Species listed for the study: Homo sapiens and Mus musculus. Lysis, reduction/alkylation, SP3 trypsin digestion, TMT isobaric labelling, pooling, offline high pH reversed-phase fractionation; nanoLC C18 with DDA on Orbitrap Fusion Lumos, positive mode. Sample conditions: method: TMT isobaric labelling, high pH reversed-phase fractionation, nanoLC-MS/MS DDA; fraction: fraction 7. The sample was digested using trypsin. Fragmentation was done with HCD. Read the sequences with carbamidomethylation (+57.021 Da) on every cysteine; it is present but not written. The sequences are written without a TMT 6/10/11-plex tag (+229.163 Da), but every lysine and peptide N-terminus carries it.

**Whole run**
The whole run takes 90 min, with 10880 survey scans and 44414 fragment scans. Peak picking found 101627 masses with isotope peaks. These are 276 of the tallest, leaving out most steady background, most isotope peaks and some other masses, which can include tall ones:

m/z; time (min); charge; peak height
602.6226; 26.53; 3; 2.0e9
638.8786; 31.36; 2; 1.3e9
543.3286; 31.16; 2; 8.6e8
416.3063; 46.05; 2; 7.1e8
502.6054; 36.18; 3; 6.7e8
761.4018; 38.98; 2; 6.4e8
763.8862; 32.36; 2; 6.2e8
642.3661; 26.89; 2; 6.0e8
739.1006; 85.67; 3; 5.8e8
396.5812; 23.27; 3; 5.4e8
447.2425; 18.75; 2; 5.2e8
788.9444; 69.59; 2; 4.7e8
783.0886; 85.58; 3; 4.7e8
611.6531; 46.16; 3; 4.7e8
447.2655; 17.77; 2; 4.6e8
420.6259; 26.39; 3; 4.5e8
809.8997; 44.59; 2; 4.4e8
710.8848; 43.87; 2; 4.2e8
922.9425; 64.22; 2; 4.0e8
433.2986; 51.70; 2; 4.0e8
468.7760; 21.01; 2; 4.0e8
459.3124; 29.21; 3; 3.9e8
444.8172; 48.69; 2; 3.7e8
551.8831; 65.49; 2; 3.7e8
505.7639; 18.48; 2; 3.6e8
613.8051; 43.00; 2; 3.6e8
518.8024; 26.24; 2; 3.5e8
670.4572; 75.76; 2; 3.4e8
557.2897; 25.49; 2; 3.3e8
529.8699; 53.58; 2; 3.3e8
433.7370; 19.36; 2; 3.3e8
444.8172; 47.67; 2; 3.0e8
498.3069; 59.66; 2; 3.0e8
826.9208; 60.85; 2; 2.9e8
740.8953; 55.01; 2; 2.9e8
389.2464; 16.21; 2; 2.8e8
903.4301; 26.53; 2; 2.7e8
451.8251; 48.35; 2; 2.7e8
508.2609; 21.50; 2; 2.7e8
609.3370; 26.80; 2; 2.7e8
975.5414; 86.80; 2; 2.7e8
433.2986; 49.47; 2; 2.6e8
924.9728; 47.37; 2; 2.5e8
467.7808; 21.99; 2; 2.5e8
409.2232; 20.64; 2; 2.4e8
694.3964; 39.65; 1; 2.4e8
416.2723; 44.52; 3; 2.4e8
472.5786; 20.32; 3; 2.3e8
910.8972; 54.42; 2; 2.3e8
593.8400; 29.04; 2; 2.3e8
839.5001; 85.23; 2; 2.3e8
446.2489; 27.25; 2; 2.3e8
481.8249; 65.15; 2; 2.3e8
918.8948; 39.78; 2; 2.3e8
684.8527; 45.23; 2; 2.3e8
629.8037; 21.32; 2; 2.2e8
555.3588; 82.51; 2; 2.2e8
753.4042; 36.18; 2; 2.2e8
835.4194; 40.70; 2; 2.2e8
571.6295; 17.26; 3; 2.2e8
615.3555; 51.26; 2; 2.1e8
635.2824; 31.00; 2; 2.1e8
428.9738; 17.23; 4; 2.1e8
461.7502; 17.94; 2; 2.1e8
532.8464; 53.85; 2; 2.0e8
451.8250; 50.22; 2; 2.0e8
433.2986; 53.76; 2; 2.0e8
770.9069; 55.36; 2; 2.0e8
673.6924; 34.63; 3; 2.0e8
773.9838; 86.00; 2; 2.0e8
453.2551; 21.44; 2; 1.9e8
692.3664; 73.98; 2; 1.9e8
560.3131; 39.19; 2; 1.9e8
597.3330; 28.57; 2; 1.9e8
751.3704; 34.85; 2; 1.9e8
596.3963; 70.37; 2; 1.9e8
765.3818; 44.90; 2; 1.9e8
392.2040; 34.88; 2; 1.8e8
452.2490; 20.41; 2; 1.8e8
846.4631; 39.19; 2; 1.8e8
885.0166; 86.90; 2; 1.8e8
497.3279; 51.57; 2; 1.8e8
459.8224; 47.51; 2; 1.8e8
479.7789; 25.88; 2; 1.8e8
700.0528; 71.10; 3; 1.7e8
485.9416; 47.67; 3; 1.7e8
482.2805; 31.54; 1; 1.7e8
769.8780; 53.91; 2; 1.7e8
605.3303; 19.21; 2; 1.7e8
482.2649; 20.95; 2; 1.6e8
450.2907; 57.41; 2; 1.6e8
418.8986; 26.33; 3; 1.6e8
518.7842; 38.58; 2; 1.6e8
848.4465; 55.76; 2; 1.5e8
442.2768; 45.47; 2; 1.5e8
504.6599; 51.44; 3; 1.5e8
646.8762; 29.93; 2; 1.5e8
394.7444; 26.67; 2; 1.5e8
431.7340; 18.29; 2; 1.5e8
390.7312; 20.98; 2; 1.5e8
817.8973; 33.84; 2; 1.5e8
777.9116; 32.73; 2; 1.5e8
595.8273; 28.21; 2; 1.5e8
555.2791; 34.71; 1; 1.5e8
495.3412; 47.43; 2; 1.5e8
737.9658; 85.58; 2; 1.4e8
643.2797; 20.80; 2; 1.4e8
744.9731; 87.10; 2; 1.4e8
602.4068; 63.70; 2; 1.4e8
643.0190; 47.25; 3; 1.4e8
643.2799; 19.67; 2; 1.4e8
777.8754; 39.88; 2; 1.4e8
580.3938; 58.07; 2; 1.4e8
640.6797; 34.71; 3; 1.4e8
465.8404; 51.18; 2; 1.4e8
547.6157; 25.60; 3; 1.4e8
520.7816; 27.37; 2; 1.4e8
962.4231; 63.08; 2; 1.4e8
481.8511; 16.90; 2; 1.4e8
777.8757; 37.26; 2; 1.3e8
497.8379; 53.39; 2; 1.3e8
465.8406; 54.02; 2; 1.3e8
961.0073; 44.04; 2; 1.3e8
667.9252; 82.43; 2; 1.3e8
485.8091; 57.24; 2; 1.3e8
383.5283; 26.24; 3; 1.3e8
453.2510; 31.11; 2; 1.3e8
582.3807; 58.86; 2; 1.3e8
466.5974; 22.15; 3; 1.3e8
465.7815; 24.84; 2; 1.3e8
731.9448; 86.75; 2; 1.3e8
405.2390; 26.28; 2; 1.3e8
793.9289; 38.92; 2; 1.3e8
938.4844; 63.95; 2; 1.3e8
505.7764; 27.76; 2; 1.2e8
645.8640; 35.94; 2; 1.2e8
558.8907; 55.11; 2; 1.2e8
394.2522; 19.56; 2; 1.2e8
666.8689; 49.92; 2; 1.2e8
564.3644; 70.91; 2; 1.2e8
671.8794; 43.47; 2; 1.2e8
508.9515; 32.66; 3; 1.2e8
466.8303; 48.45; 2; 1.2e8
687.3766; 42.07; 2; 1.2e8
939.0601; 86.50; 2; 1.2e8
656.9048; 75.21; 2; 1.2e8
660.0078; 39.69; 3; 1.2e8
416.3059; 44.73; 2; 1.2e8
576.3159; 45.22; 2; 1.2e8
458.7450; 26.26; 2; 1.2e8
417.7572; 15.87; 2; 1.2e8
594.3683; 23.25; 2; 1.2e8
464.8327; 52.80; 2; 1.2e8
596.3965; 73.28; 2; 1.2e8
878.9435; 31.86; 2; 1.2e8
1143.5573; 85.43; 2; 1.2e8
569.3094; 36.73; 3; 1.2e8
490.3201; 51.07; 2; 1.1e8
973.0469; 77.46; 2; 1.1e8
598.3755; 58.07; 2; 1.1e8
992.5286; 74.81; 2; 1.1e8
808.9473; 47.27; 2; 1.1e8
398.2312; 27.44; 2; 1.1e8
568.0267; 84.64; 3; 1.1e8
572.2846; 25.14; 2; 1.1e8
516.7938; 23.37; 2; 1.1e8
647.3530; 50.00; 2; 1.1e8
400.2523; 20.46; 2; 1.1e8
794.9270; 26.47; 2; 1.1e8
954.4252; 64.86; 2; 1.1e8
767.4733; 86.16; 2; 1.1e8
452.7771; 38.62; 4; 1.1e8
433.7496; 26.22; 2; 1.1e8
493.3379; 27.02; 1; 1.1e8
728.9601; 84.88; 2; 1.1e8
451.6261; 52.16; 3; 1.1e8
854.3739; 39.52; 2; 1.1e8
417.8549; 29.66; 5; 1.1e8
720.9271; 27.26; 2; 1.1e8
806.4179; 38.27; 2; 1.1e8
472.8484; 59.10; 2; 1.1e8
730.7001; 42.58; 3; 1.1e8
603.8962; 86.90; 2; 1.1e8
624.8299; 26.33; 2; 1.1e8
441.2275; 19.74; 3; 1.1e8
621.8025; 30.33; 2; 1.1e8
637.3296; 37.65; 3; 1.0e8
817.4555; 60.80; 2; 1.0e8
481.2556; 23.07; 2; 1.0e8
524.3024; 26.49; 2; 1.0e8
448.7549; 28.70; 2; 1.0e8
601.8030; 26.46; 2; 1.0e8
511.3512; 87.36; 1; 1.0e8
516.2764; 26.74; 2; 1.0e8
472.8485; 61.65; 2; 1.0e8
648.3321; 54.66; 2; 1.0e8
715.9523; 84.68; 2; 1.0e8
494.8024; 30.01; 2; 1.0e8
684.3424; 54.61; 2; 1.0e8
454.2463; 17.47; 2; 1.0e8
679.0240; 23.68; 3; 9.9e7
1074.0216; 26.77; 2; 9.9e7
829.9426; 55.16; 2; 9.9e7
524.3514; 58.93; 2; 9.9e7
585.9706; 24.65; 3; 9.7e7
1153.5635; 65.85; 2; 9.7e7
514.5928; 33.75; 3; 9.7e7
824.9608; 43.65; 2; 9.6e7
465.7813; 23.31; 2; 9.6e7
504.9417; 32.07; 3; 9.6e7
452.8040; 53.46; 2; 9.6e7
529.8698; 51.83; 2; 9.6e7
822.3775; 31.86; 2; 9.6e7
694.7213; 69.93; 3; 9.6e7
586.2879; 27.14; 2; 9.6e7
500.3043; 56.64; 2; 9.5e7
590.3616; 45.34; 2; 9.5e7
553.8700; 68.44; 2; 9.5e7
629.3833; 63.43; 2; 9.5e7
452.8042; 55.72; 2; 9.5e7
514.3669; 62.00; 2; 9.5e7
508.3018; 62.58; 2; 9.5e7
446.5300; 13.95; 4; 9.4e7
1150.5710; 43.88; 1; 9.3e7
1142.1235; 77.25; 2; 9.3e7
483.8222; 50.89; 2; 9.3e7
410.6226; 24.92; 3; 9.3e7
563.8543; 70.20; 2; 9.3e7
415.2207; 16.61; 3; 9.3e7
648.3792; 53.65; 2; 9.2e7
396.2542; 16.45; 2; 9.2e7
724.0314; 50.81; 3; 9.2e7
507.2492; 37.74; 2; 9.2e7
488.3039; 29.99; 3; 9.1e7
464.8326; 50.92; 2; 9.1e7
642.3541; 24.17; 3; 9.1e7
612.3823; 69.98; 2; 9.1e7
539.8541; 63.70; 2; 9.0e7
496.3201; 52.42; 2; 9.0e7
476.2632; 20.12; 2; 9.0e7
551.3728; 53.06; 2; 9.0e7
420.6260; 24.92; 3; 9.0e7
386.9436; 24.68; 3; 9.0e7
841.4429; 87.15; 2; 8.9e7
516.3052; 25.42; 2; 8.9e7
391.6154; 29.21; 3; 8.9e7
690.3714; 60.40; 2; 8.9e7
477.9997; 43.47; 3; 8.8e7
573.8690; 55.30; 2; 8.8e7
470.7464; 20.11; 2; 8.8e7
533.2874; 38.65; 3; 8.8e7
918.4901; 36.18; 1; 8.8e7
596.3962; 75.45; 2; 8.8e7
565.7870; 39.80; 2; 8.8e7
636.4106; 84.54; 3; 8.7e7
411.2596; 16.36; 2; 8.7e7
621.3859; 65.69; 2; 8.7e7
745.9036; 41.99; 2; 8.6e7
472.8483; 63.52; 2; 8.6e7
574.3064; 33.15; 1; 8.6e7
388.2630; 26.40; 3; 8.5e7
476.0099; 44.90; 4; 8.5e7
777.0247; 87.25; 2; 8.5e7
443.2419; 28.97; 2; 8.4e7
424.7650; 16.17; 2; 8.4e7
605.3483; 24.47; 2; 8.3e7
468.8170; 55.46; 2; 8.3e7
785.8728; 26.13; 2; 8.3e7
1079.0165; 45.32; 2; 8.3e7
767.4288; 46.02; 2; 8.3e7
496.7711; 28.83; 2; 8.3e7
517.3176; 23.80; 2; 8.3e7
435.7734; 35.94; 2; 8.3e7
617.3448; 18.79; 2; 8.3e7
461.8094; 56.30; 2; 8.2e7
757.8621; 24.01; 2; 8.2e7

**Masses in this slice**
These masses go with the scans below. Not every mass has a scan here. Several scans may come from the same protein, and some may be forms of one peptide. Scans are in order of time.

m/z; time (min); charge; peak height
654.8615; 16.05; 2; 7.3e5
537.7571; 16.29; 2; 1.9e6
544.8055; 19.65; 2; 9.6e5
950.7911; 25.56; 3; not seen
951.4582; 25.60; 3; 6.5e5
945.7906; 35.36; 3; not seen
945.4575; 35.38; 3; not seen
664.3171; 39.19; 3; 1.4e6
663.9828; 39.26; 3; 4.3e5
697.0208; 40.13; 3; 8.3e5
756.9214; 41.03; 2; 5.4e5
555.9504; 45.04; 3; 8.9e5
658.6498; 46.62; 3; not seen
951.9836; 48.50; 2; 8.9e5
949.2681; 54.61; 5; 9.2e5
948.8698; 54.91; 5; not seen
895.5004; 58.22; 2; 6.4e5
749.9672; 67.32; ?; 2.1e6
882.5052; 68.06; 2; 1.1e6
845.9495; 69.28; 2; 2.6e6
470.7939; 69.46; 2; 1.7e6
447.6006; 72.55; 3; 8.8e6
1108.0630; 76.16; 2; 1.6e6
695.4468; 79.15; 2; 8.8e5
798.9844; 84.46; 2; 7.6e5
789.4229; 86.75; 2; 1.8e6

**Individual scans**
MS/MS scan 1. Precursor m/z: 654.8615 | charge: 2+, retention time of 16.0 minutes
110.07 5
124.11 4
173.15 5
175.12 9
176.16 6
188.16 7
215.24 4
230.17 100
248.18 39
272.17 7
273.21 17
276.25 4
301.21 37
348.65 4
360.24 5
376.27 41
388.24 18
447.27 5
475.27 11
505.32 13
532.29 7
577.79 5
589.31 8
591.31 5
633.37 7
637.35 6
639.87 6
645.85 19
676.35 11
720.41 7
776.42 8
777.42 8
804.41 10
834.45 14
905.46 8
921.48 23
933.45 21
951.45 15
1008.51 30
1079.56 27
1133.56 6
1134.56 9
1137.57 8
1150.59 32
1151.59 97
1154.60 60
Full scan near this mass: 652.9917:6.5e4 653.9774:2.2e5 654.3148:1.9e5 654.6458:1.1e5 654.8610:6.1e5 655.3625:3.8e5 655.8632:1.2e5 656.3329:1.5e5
Assignment: ASSGGSQEK
Estimated confidence: 0.99
Assignments: 376.27 (y1), 505.32 (y2), 633.37 (y3), 720.41 (y4), 777.42 (y5), 834.45 (y6), 921.48 (y7), 1008.51 (y8), 301.21 (b1), 388.24 (b2), 475.27 (b3), 532.29 (b4), 589.31 (b5), 676.35 (b6), 804.41 (b7), 933.45 (b8), 273.21 (a1), 360.24 (a2), 645.85 (prec-H2O++), 230.17 (intact tag)

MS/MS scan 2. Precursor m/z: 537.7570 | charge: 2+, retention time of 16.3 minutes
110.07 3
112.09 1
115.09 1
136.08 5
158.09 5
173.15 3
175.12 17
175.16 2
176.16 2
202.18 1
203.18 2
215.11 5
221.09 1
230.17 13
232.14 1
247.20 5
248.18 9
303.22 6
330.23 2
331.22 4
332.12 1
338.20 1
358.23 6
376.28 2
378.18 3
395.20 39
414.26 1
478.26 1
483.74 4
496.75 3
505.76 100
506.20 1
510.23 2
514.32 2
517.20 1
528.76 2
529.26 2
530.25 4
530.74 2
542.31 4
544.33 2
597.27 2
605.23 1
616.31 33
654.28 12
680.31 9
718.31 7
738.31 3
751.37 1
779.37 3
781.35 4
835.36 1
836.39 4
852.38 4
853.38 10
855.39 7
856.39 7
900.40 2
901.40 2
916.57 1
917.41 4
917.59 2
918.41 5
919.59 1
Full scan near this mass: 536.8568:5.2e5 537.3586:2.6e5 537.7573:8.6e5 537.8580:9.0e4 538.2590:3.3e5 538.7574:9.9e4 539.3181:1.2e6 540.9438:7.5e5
Assignment: TM[Oxidation]SDYGR
Estimated confidence: 0.99
Assignments: 175.12 (y1), 232.14 (y2), 395.20 (y3), 510.23 (y4), 597.27 (y5), 331.22 (b1), 478.26 (b2), 680.31 (b4), 900.40 (b6), 158.09 (y1-NH3), 215.11 (y2-NH3), 378.18 (y3-NH3), 616.31 (b4-CH4SO), 779.37 (b5-CH4SO), 303.22 (a1), 505.76 (prec-CH4SO++), 112.09 (R-NH3 immonium), 136.08 (Y immonium), 230.17 (intact tag), 901.40 (b6 isotope)

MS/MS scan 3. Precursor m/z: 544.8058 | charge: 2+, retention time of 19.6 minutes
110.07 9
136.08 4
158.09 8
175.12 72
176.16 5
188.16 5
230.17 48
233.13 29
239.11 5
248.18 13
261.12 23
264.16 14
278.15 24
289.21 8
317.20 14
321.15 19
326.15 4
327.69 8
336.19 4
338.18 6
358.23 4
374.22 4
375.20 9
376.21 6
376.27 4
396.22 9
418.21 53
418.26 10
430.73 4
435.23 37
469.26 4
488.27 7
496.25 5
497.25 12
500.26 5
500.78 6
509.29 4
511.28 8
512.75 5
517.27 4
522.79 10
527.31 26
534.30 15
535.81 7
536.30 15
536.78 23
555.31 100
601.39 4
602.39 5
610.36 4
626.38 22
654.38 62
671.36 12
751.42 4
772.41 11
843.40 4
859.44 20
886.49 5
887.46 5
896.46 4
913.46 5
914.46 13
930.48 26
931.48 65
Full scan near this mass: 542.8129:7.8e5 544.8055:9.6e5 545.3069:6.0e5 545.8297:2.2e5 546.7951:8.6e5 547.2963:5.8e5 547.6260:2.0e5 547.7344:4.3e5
Assignment: STHVPYR
Estimated confidence: 0.99
Assignments: 175.12 (y1), 338.18 (y2), 435.23 (y3), 534.30 (y4), 671.36 (y5), 336.19 (y5++), 772.41 (y6), 317.20 (b1), 555.31 (b3), 654.38 (b4), 327.69 (b4++), 376.21 (b5++), 158.09 (y1-NH3), 321.15 (y2-NH3), 418.21 (y3-NH3), 289.21 (a1), 527.31 (a3), 626.38 (a4), 536.30 (prec-NH3++), 233.13 (internal PY-CO), 239.11 (internal TH), 261.12 (internal PY), 497.25 (internal HVPY), 110.07 (H immonium), 136.08 (Y immonium), 230.17 (intact tag)

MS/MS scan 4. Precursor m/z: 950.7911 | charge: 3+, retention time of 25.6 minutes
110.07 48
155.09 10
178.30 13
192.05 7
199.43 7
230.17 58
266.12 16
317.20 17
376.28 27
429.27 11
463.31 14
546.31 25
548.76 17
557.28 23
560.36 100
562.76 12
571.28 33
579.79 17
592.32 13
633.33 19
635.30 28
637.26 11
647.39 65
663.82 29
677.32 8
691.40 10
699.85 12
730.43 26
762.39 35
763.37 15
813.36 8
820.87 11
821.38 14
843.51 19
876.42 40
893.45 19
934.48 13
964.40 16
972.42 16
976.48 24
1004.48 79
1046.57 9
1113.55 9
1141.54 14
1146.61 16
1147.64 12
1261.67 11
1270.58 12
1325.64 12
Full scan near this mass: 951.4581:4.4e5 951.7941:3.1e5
Assignment: STQSENQHQGAQDTSDLM[Oxidation]SPSK
Estimated confidence: 0.99
Assignments: 376.28 (y1), 463.31 (y2), 560.36 (y3), 647.39 (y4), 1325.64 (y10), 317.20 (b1), 546.31 (b3), 633.33 (b4), 762.39 (b5), 876.42 (b6), 1004.48 (b7), 1141.54 (b8), 571.28 (b8++), 635.30 (b9++), 663.82 (b10++), 763.37 (b12++), 820.87 (b13++), 972.42 (b16++), 730.43 (y5-CH4SO), 843.51 (y6-CH4SO), 562.76 (b8-NH3++), 1113.55 (a8), 266.12 (internal QH), 110.07 (H immonium), 230.17 (intact tag), 821.38 (b13++ isotope)

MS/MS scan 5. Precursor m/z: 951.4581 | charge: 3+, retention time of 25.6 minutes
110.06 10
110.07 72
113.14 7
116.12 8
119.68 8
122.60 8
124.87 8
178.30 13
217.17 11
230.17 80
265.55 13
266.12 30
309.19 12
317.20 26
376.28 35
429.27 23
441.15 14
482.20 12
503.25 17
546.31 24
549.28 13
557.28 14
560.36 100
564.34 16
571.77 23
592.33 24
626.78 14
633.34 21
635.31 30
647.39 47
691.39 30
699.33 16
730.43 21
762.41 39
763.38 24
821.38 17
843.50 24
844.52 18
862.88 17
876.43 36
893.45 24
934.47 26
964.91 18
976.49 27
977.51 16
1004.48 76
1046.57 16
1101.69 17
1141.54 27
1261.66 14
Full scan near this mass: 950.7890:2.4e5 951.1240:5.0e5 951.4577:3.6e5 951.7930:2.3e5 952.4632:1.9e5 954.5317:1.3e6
Assignment: STQSENQHQGAQDTSDLM[Oxidation]SPSK picked at isotope +2
Estimated confidence: 0.98
Assignments: 376.28 (y1), 560.36 (y3), 647.39 (y4), 317.20 (b1), 546.31 (b3), 633.34 (b4), 876.43 (b6), 1004.48 (b7), 1141.54 (b8), 635.31 (b9++), 699.33 (b11++), 730.43 (y5-CH4SO), 862.88 (b14-NH3++), 976.49 (a7), 266.12 (internal QH), 110.07 (H immonium), 230.17 (intact tag)

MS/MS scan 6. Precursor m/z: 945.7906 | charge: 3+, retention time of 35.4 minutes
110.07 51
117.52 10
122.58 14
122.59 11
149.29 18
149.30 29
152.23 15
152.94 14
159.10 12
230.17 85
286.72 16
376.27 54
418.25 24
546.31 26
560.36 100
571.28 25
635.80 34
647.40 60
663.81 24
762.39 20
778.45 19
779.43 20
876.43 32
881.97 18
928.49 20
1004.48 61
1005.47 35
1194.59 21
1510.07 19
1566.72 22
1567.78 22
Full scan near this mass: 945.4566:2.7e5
Assignment: STQSENQHQGAQDTSDLMSPSK picked at isotope +1
Estimated confidence: 0.95
Assignments: 376.27 (y1), 560.36 (y3), 647.40 (y4), 778.45 (y5), 418.25 (b2), 546.31 (b3), 762.39 (b5), 876.43 (b6), 1004.48 (b7), 571.28 (b8++), 663.81 (b10++), 110.07 (H immonium), 230.17 (intact tag)

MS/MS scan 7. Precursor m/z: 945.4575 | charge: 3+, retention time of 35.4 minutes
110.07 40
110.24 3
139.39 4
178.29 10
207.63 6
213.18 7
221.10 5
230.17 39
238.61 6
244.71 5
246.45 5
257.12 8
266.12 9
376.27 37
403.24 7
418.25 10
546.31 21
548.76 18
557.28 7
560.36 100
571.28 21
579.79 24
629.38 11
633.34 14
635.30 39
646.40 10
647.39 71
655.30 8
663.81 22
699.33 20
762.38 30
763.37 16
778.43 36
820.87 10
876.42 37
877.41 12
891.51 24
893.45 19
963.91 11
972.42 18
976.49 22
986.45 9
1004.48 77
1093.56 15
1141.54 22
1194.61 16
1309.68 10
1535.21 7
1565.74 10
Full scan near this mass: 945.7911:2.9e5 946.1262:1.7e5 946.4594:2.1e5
Compared with scan 4, the neutral mass is about 16.00 Da lighter. Recurring here: scan 4's b9++, b10++, b12++, b13++, b16++, y1, y3 and y4.
Assignment: STQSENQHQGAQDTSDLMSPSK
Estimated confidence: 0.99
Assignments: 376.27 (y1), 560.36 (y3), 647.39 (y4), 778.43 (y5), 891.51 (y6), 1093.56 (y8), 1194.61 (y9), 1565.74 (y13), 418.25 (b2), 546.31 (b3), 633.34 (b4), 762.38 (b5), 876.42 (b6), 1004.48 (b7), 1141.54 (b8), 571.28 (b8++), 635.30 (b9++), 663.81 (b10++), 699.33 (b11++), 763.37 (b12++), 820.87 (b13++), 972.42 (b16++), 629.38 (y4-H2O), 655.30 (b10-NH3++), 963.91 (b16-NH3++), 976.49 (a7), 257.12 (internal QGA), 266.12 (internal QH), 110.07 (H immonium), 230.17 (intact tag)

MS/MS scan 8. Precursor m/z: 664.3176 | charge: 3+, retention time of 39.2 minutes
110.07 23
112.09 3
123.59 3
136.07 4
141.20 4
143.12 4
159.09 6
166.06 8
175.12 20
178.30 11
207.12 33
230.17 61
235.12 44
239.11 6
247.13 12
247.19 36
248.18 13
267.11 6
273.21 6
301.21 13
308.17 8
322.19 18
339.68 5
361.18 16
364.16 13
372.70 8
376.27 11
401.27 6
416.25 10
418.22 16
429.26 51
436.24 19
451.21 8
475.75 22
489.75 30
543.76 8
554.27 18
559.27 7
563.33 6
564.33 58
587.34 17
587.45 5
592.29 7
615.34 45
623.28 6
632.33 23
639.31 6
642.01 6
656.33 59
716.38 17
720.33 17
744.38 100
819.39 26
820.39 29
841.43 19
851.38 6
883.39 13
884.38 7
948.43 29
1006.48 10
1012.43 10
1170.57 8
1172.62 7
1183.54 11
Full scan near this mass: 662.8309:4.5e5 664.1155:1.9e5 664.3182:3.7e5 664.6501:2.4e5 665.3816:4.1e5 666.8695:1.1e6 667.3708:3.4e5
Assignment: AQWEPHEYPATM[Oxidation]ER picked at isotope +1
Estimated confidence: 0.99
Assignments: 175.12 (y1), 623.28 (y5), 720.33 (y6), 883.39 (y7), 1012.43 (y8), 301.21 (b1), 429.26 (b2), 615.34 (b3), 744.38 (b4), 841.43 (b5), 489.75 (b6++), 554.27 (b7++), 656.33 (y6-CH4SO), 819.39 (y7-CH4SO), 948.43 (y8-CH4SO), 273.21 (a1), 401.27 (a2), 587.34 (a3), 716.38 (a4), 364.16 (internal EPH), 110.07 (H immonium), 112.09 (R-NH3 immonium), 136.07 (Y immonium), 159.09 (W immonium), 230.17 (intact tag), 820.39 (y7-CH4SO isotope)

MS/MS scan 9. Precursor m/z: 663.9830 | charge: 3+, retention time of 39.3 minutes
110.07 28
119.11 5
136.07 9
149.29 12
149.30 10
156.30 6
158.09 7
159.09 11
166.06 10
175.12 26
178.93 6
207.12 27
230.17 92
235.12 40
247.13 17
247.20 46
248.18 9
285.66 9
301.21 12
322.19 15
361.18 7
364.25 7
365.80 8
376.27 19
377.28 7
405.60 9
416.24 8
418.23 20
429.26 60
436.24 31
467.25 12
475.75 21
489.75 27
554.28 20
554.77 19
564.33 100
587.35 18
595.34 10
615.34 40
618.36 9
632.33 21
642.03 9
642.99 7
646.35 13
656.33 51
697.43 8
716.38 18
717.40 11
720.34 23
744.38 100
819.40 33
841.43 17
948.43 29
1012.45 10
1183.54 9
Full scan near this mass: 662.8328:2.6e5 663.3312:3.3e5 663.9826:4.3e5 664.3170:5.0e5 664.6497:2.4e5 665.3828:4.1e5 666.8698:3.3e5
Assignment: AQWEPHEYPATM[Oxidation]ER
Estimated confidence: 0.99
Assignments: 175.12 (y1), 720.34 (y6), 1012.45 (y8), 301.21 (b1), 429.26 (b2), 615.34 (b3), 744.38 (b4), 841.43 (b5), 489.75 (b6++), 554.28 (b7++), 158.09 (y1-NH3), 656.33 (y6-CH4SO), 819.40 (y7-CH4SO), 948.43 (y8-CH4SO), 587.35 (a3), 716.38 (a4), 110.07 (H immonium), 136.07 (Y immonium), 159.09 (W immonium), 230.17 (intact tag)

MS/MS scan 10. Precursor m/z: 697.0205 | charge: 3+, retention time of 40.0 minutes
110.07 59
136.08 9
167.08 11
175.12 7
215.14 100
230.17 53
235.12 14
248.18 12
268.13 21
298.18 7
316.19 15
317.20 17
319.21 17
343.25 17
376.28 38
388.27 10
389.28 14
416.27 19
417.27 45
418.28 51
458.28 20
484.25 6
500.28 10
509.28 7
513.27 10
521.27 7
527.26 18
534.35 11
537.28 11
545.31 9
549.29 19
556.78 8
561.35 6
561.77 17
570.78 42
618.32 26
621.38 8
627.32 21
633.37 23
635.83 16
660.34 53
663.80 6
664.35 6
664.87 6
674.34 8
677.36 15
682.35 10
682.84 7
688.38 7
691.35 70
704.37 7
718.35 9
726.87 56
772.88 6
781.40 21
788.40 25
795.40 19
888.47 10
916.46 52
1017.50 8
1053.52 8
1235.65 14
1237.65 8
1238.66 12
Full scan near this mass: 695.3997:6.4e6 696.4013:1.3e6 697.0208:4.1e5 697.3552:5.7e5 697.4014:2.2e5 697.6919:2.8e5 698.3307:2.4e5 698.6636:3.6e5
Assignment: LDSDQQHSLQAHPSTPV
Estimated confidence: 0.99
Assignments: 215.14 (y2), 316.19 (y3), 500.28 (y5), 772.88 (y14++), 343.25 (b1), 458.28 (b2), 545.31 (b3), 660.34 (b4), 788.40 (b5), 916.46 (b6), 1053.52 (b7), 527.26 (b7++), 570.78 (b8++), 627.32 (b9++), 691.35 (b10++), 726.87 (b11++), 795.40 (b12++), 298.18 (y3-H2O), 561.77 (b8-H2O++), 618.32 (b9-H2O++), 682.35 (b10-H2O++), 682.84 (b10-NH3++), 718.35 (b11-NH3++), 888.47 (a6), 235.12 (internal HP), 110.07 (H immonium), 230.17 (intact tag)

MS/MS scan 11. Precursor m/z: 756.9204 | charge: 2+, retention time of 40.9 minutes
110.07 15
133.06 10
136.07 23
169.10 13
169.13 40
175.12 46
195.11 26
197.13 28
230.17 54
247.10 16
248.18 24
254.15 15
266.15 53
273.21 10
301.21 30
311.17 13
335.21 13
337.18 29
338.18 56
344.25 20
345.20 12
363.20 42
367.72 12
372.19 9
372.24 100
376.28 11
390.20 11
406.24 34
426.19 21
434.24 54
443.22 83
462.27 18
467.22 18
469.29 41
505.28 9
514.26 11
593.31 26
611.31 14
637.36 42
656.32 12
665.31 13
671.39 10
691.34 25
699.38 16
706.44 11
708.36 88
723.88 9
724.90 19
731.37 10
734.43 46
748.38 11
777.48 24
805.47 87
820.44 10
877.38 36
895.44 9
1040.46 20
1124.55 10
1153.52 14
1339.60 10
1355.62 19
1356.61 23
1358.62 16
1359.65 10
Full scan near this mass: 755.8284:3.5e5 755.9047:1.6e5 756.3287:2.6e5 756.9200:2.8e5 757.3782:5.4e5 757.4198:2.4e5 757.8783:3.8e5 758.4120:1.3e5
Assignment: none found

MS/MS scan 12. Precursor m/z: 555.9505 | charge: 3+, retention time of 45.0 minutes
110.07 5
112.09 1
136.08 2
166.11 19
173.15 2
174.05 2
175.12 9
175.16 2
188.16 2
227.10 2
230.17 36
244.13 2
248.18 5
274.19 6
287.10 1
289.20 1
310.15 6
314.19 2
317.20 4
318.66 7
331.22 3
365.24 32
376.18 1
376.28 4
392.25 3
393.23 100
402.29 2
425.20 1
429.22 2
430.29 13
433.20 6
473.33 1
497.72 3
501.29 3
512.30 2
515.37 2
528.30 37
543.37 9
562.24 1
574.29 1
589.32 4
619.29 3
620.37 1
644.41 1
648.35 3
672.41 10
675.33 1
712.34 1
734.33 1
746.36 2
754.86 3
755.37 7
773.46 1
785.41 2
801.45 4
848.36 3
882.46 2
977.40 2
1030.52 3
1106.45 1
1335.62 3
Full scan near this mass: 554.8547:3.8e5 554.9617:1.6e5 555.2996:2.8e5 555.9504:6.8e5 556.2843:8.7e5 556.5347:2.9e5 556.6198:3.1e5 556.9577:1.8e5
Assignment: SLIEEGGDW[Trp->Kynurenin]DRR
Estimated confidence: 0.90
Assignments: 175.12 (y1), 331.22 (y2), 166.11 (y2++), 318.66 (y4++), 376.18 (y5++), 433.20 (y7++), 497.72 (y8++), 562.24 (y9++), 675.33 (y11++), 317.20 (b1), 430.29 (b2), 543.37 (b3), 672.41 (b4), 801.45 (b5), 1030.52 (b8), 1335.62 (b10), 746.36 (b11++), 314.19 (y2-NH3), 429.22 (y3-NH3), 619.29 (y4-NH3), 310.15 (y4-NH3++), 734.33 (y5-NH3), 848.36 (y7-NH3), 977.40 (y8-NH3), 1106.45 (y9-NH3), 289.20 (a1), 402.29 (a2), 515.37 (a3), 644.41 (a4), 773.46 (a5), 112.09 (R-NH3 immonium), 230.17 (intact tag)

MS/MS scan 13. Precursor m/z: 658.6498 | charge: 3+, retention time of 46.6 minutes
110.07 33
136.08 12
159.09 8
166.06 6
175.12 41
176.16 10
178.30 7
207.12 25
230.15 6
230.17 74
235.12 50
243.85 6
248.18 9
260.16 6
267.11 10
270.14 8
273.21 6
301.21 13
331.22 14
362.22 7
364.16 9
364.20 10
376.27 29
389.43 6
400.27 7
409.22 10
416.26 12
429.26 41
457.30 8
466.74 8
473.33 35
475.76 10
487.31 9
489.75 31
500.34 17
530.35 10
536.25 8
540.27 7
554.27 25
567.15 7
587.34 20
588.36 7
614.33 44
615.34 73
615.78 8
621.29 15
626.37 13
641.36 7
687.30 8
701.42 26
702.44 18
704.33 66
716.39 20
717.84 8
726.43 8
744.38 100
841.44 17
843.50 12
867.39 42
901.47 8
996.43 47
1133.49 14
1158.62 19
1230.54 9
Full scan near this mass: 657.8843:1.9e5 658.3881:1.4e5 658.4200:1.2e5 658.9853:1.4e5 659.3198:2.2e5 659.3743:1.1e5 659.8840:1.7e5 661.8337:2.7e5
Compared with scan 9, the neutral mass is about 16.00 Da lighter. The peaks in common include that scan's b1, b2, b3, b4, b5, b6++, b7++ and y1. Moved by the same mass: scan 9's y6 to 704.33, y8 to 996.43.
Assignment: AQWEPHEYPATMER
Estimated confidence: 0.99
Assignments: 175.12 (y1), 536.25 (y4), 704.33 (y6), 867.39 (y7), 996.43 (y8), 1133.49 (y9), 1230.54 (y10), 615.78 (y10++), 301.21 (b1), 429.26 (b2), 615.34 (b3), 744.38 (b4), 841.44 (b5), 489.75 (b6++), 554.27 (b7++), 687.30 (y6-NH3), 273.21 (a1), 587.34 (a3), 716.39 (a4), 207.12 (internal PH-CO), 235.12 (internal PH), 267.11 (internal HE), 270.14 (internal PAT), 364.16 (internal EPH), 110.07 (H immonium), 136.08 (Y immonium), 159.09 (W immonium), 230.17 (intact tag)

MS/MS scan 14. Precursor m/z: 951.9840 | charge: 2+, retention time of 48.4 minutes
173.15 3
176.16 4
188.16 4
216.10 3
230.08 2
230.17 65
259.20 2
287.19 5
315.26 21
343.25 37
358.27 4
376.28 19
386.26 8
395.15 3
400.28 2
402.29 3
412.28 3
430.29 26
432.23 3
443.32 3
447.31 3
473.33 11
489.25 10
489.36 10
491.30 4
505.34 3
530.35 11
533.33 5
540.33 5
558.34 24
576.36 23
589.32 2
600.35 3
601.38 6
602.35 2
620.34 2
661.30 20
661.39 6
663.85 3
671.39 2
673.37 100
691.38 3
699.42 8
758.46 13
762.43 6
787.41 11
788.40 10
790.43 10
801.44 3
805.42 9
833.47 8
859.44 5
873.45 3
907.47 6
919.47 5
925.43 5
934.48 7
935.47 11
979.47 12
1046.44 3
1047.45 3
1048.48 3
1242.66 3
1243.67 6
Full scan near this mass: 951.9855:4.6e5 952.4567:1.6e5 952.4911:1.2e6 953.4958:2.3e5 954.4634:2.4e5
Assignment: GSDGDPGACVPGDLK
Estimated confidence: 0.90
Assignments: 376.28 (y1), 489.36 (y2), 758.46 (y5), 287.19 (b1), 489.25 (b3), 661.30 (b5), 1046.44 (b9), 358.27 (y1-H2O), 259.20 (a1), 230.17 (intact tag), 1047.45 (b9 isotope)

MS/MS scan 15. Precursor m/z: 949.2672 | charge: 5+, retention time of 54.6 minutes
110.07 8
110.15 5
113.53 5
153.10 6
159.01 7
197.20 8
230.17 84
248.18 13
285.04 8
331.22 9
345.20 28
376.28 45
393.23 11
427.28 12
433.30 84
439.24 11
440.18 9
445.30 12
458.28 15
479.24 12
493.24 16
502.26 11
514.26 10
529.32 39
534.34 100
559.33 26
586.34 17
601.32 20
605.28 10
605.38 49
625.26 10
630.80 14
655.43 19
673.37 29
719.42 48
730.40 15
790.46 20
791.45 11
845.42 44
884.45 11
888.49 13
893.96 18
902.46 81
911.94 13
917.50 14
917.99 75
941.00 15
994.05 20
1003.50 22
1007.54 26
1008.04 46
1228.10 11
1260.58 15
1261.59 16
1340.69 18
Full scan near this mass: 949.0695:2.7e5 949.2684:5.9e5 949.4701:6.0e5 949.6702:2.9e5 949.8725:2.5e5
Assignment: DIAGSGDGTQEVSKPLPSEGSLAEADHTAHEEM[Oxidation]EANATGK picked at isotope +2
Estimated confidence: 0.80
Lower-ranked matches: DIAGSGDGTQEVSKPLP[Oxidation]SEGSLAEADHTAHEEMEANATGK picked at isotope +2 0.05
These differ only in where the modification sits.
Assignments for the leading candidate: 376.28 (y1), 433.30 (y2), 534.34 (y3), 605.38 (y4), 719.42 (y5), 790.46 (y6), 345.20 (b1), 458.28 (b2), 529.32 (b3), 586.34 (b4), 673.37 (b5), 730.40 (b6), 845.42 (b7), 1003.50 (b9), 1260.58 (b11), 902.46 (b14++), 1007.54 (b16++), 893.96 (b14-NH3++), 445.30 (internal SK), 655.43 (internal SKPL), 110.07 (H immonium), 230.17 (intact tag), 1008.04 (b16++ isotope), 1261.59 (b11 isotope)

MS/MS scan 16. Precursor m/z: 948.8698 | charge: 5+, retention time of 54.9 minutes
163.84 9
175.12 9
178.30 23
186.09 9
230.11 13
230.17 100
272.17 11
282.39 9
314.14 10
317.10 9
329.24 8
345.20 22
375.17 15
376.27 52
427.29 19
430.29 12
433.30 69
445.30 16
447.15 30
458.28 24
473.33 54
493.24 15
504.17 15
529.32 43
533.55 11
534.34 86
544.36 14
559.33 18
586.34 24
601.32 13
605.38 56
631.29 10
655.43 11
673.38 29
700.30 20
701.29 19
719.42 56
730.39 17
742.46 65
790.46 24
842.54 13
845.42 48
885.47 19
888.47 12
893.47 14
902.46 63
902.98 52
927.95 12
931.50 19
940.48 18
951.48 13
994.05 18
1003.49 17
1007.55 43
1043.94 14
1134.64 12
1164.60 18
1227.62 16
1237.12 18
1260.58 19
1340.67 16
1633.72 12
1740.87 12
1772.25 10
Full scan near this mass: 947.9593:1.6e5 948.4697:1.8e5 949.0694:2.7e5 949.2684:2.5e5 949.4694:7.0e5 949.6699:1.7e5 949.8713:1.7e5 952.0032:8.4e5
Assignment: DIAGSGDGTQEVSKPLPSEGSLAEADHTAHEEM[Oxidation]EANATGK
Estimated confidence: 0.90
Assignments: 376.27 (y1), 433.30 (y2), 534.34 (y3), 605.38 (y4), 719.42 (y5), 790.46 (y6), 1740.87 (y29++), 345.20 (b1), 458.28 (b2), 529.32 (b3), 586.34 (b4), 673.38 (b5), 730.39 (b6), 845.42 (b7), 1003.49 (b9), 1260.58 (b11), 1007.55 (b16++), 893.47 (b14-H2O++), 1227.62 (b21-NH3++), 430.29 (a2), 186.09 (internal AN), 230.11 (internal TQ), 314.14 (internal PSE), 427.29 (internal SK-H2O), 445.30 (internal SK), 544.36 (internal VSK), 230.17 (intact tag)

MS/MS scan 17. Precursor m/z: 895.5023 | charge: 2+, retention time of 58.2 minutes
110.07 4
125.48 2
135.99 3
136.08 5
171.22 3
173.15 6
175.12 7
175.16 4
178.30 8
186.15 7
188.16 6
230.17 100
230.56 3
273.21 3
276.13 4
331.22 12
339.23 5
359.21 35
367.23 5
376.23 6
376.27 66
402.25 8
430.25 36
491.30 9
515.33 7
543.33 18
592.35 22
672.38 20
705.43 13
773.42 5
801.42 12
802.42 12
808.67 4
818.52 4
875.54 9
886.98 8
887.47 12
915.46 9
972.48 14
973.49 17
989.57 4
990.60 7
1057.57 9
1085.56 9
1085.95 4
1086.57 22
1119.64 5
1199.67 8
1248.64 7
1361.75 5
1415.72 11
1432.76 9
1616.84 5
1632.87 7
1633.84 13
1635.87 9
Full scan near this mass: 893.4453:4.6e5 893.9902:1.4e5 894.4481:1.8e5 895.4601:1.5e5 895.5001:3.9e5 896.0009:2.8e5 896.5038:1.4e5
Assignment: EALEENGIITDK
Estimated confidence: 0.99
Assignments: 376.27 (y1), 491.30 (y2), 592.35 (y3), 705.43 (y4), 818.52 (y5), 875.54 (y6), 989.57 (y7), 359.21 (b1), 430.25 (b2), 543.33 (b3), 672.38 (b4), 801.42 (b5), 915.46 (b6), 972.48 (b7), 1085.56 (b8), 331.22 (a1), 402.25 (a2), 515.33 (a3), 773.42 (a5), 1057.57 (a8), 230.17 (intact tag), 802.42 (b5 isotope), 973.49 (b7 isotope)

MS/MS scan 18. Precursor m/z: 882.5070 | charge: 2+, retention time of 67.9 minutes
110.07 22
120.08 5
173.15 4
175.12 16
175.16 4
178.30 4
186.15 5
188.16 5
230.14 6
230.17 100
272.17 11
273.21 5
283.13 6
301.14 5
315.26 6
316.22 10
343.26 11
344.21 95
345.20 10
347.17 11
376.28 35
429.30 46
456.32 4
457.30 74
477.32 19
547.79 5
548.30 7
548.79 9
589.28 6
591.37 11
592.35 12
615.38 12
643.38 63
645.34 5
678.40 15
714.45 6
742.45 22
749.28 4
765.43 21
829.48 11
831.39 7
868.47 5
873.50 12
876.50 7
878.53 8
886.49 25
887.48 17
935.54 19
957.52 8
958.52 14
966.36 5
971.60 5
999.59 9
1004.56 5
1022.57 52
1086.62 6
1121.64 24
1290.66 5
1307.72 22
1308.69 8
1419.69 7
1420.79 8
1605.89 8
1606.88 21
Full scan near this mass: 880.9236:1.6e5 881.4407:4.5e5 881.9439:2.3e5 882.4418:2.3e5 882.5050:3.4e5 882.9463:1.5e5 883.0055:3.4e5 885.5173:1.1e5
Assignment: NIWVSGLSSNTK
Estimated confidence: 0.99
Assignments: 376.28 (y1), 477.32 (y2), 591.37 (y3), 678.40 (y4), 765.43 (y5), 878.53 (y6), 935.54 (y7), 1022.57 (y8), 1121.64 (y9), 1307.72 (y10), 1420.79 (y11), 344.21 (b1), 457.30 (b2), 643.38 (b3), 742.45 (b4), 829.48 (b5), 886.49 (b6), 999.59 (b7), 1086.62 (b8), 1004.56 (y8-H2O), 316.22 (a1), 429.30 (a2), 615.38 (a3), 873.50 (prec-H2O++), 230.17 (intact tag)

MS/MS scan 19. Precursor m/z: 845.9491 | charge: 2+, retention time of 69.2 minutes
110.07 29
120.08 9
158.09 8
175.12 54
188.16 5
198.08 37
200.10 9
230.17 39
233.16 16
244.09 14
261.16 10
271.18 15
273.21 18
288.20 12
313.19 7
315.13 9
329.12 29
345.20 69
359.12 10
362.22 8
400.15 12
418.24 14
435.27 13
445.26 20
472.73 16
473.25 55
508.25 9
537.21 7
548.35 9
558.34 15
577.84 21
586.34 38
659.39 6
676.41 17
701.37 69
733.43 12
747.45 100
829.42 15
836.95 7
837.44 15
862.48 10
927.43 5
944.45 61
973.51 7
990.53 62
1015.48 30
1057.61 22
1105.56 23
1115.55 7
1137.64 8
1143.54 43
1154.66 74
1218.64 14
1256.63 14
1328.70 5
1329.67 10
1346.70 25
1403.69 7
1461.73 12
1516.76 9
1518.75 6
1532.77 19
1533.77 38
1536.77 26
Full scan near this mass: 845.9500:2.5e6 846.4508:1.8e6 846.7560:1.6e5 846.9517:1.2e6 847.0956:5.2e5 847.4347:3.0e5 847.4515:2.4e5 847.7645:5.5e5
Assignment: DQIDQDAQIFIR
Estimated confidence: 0.99
Assignments: 175.12 (y1), 288.20 (y2), 435.27 (y3), 548.35 (y4), 676.41 (y5), 747.45 (y6), 862.48 (y7), 990.53 (y8), 1105.56 (y9), 1218.64 (y10), 1346.70 (y11), 345.20 (b1), 473.25 (b2), 586.34 (b3), 701.37 (b4), 829.42 (b5), 944.45 (b6), 1015.48 (b7), 1143.54 (b8), 1256.63 (b9), 1403.69 (b10), 158.09 (y1-NH3), 271.18 (y2-NH3), 418.24 (y3-NH3), 659.39 (y5-NH3), 973.51 (y8-NH3), 1328.70 (y11-H2O), 1329.67 (y11-NH3), 927.43 (b6-NH3), 445.26 (a2), 558.34 (a3), 1115.55 (a8), 836.95 (prec-H2O++), 837.44 (prec-NH3++), 200.10 (internal AQ), 233.16 (internal IF-CO), 244.09 (internal DQ), 261.16 (internal IF), 313.19 (internal AQI), 315.13 (internal QDA), 359.12 (internal DQD), 120.08 (F immonium), 230.17 (intact tag)

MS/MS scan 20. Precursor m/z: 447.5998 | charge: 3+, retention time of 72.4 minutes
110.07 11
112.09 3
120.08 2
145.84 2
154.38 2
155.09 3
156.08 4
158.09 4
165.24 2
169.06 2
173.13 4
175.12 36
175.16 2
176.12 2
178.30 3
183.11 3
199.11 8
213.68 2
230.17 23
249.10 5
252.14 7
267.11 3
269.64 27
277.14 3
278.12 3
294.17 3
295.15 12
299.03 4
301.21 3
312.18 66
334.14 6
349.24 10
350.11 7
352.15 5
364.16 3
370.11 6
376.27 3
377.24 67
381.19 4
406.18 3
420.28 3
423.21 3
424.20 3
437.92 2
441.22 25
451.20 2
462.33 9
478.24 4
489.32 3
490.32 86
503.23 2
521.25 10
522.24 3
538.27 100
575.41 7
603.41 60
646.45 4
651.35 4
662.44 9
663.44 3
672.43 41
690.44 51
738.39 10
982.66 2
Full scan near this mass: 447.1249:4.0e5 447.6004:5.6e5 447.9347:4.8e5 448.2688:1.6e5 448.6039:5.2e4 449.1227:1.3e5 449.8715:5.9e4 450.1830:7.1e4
Assignment: FLLSLPEHR
Estimated confidence: 0.99
Assignments: 175.12 (y1), 312.18 (y2), 441.22 (y3), 538.27 (y4), 269.64 (y4++), 651.35 (y5), 738.39 (y6), 377.24 (b1), 490.32 (b2), 603.41 (b3), 690.44 (b4), 158.09 (y1-NH3), 294.17 (y2-H2O), 295.15 (y2-NH3), 423.21 (y3-H2O), 424.20 (y3-NH3), 521.25 (y4-NH3), 672.43 (b4-H2O), 349.24 (a1), 462.33 (a2), 575.41 (a3), 662.44 (a4), 249.10 (internal EH-H2O), 267.11 (internal EH), 364.16 (internal PEH), 110.07 (H immonium), 112.09 (R-NH3 immonium), 120.08 (F immonium), 230.17 (intact tag)

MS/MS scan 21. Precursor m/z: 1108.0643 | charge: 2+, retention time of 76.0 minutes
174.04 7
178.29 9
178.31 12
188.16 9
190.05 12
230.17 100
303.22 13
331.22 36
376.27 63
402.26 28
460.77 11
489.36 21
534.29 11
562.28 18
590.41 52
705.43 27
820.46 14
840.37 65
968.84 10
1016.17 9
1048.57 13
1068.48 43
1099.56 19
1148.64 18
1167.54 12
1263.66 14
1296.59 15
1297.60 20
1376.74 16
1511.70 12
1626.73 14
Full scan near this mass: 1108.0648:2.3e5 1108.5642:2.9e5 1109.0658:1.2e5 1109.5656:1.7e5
Assignment: TACYDIDVEVDDTLK
Estimated confidence: 0.99
Assignments: 376.27 (y1), 489.36 (y2), 590.41 (y3), 705.43 (y4), 820.46 (y5), 1048.57 (y7), 331.22 (b1), 402.26 (b2), 562.28 (b3), 840.37 (b5), 1068.48 (b7), 1167.54 (b8), 1296.59 (b9), 303.22 (a1), 534.29 (a3), 1099.56 (prec-NH3++), 230.17 (intact tag), 1297.60 (b9 isotope)

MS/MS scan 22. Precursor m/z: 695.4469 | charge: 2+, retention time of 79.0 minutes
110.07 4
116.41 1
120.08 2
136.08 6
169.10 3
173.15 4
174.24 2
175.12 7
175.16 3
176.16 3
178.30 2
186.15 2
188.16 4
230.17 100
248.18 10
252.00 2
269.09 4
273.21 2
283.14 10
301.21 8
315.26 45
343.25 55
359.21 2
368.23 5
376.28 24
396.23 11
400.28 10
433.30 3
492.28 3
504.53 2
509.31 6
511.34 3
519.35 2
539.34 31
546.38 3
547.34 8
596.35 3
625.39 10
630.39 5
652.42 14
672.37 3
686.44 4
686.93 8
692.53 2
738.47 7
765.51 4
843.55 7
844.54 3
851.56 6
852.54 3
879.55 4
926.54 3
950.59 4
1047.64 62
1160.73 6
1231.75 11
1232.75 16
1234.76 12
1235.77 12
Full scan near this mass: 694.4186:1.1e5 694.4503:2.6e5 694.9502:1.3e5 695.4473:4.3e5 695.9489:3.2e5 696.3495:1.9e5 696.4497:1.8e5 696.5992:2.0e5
Assignment: LPANLLYK
Estimated confidence: 0.99
Assignments: 376.28 (y1), 539.34 (y2), 652.42 (y3), 765.51 (y4), 879.55 (y5), 950.59 (y6), 1047.64 (y7), 343.25 (b1), 511.34 (b3), 625.39 (b4), 738.47 (b5), 851.56 (b6), 315.26 (a1), 686.44 (prec-H2O++), 686.93 (prec-NH3++), 169.10 (internal PA), 283.14 (internal PAN), 396.23 (internal PANL), 509.31 (internal PANLL), 672.37 (internal PANLLY), 136.08 (Y immonium), 230.17 (intact tag)

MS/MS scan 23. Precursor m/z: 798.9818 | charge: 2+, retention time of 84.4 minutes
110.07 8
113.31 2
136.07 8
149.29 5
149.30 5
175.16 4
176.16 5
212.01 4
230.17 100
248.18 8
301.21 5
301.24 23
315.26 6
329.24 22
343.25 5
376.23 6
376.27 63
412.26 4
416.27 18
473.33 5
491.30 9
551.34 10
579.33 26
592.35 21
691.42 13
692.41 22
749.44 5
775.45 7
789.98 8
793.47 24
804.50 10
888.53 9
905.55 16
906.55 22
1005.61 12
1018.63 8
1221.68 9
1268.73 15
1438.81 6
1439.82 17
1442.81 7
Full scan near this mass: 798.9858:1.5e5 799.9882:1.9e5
Assignment: VSYLTLVTDK
Estimated confidence: 0.99
Assignments: 376.27 (y1), 491.30 (y2), 592.35 (y3), 691.42 (y4), 804.50 (y5), 905.55 (y6), 1018.63 (y7), 1268.73 (y9), 329.24 (b1), 416.27 (b2), 579.33 (b3), 692.41 (b4), 793.47 (b5), 906.55 (b6), 1005.61 (b7), 1221.68 (b9), 775.45 (b5-H2O), 888.53 (b6-H2O), 301.24 (a1), 551.34 (a3), 789.98 (prec-H2O++), 136.07 (Y immonium), 230.17 (intact tag)

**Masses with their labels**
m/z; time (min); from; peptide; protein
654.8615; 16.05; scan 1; ASSGGSQEK; Rsbn1
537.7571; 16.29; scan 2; TM[Oxidation]SDYGR; Stx18
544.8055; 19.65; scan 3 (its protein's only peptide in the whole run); STHVPYR; Kif3a (rests on one peptide)
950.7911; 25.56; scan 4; STQSENQHQGAQDTSDLM[Oxidation]SPSK; Ints10
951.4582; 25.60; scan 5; STQSENQHQGAQDTSDLM[Oxidation]SPSK picked at isotope +2; Ints10
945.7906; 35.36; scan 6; STQSENQHQGAQDTSDLMSPSK picked at isotope +1; Ints10
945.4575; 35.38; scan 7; STQSENQHQGAQDTSDLMSPSK; Ints10
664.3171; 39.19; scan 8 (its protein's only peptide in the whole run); AQWEPHEYPATM[Oxidation]ER picked at isotope +1; Wdr81 (rests on one peptide)
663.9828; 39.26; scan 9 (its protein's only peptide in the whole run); AQWEPHEYPATM[Oxidation]ER; Wdr81 (rests on one peptide)
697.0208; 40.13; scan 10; LDSDQQHSLQAHPSTPV; Rsbn1
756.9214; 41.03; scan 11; unknown; -
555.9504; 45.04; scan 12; SLIEEGGDW[Trp->Kynurenin]DRR; Psmd6
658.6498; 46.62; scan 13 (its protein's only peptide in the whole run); AQWEPHEYPATMER; Wdr81 (rests on one peptide)
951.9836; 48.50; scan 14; GSDGDPGACVPGDLK; Rsbn1
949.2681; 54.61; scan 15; DIAGSGDGTQEVSKPLPSEGSLAEADHTAHEEM[Oxidation]EANATGK picked at isotope +2 (site uncertain); Sltm
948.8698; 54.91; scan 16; DIAGSGDGTQEVSKPLPSEGSLAEADHTAHEEM[Oxidation]EANATGK; Sltm
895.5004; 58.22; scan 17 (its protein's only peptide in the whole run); EALEENGIITDK; Pbk (rests on one peptide)
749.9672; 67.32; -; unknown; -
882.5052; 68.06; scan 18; NIWVSGLSSNTK; Sltm
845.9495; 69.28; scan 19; DQIDQDAQIFIR; Stx18
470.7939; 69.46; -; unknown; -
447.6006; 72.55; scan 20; FLLSLPEHR; Psmd6
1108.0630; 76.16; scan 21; TACYDIDVEVDDTLK; Smarcd1
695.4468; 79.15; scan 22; LPANLLYK; Ints10
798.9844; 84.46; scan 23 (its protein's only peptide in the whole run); VSYLTLVTDK; Atg5 (rests on one peptide)
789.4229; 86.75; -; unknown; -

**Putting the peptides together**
- Scans 1, 10 and 14: 3 peptides of Lysine-specific demethylase 9 (Rsbn1, Q80T69). These scans cover residues 90-98, 198-212 and 779-795 of its 795 residues.
- Scans 2 and 19: 2 peptides of Syntaxin-18 (Stx18, Q8VDS8). These scans cover residues 81-87 and 94-105 of its 334 residues.
- Scans 4, 5, 6, 7 and 22: 2 peptides of Integrator complex subunit 10 (Ints10, Q8K2A7). These scans cover residues 190-197 and 213-234 of its 710 residues.
- Scans 12 and 20: 2 peptides of 26S proteasome non-ATPase regulatory subunit 6 (Psmd6, Q99JI4). These scans cover residues 24-32 and 166-177 of its 389 residues.
- Scans 15, 16 and 18: 2 peptides of SAFB-like transcription modulator (Sltm, Q8CH25). These scans cover residues 197-236 and 385-396 of its 1031 residues.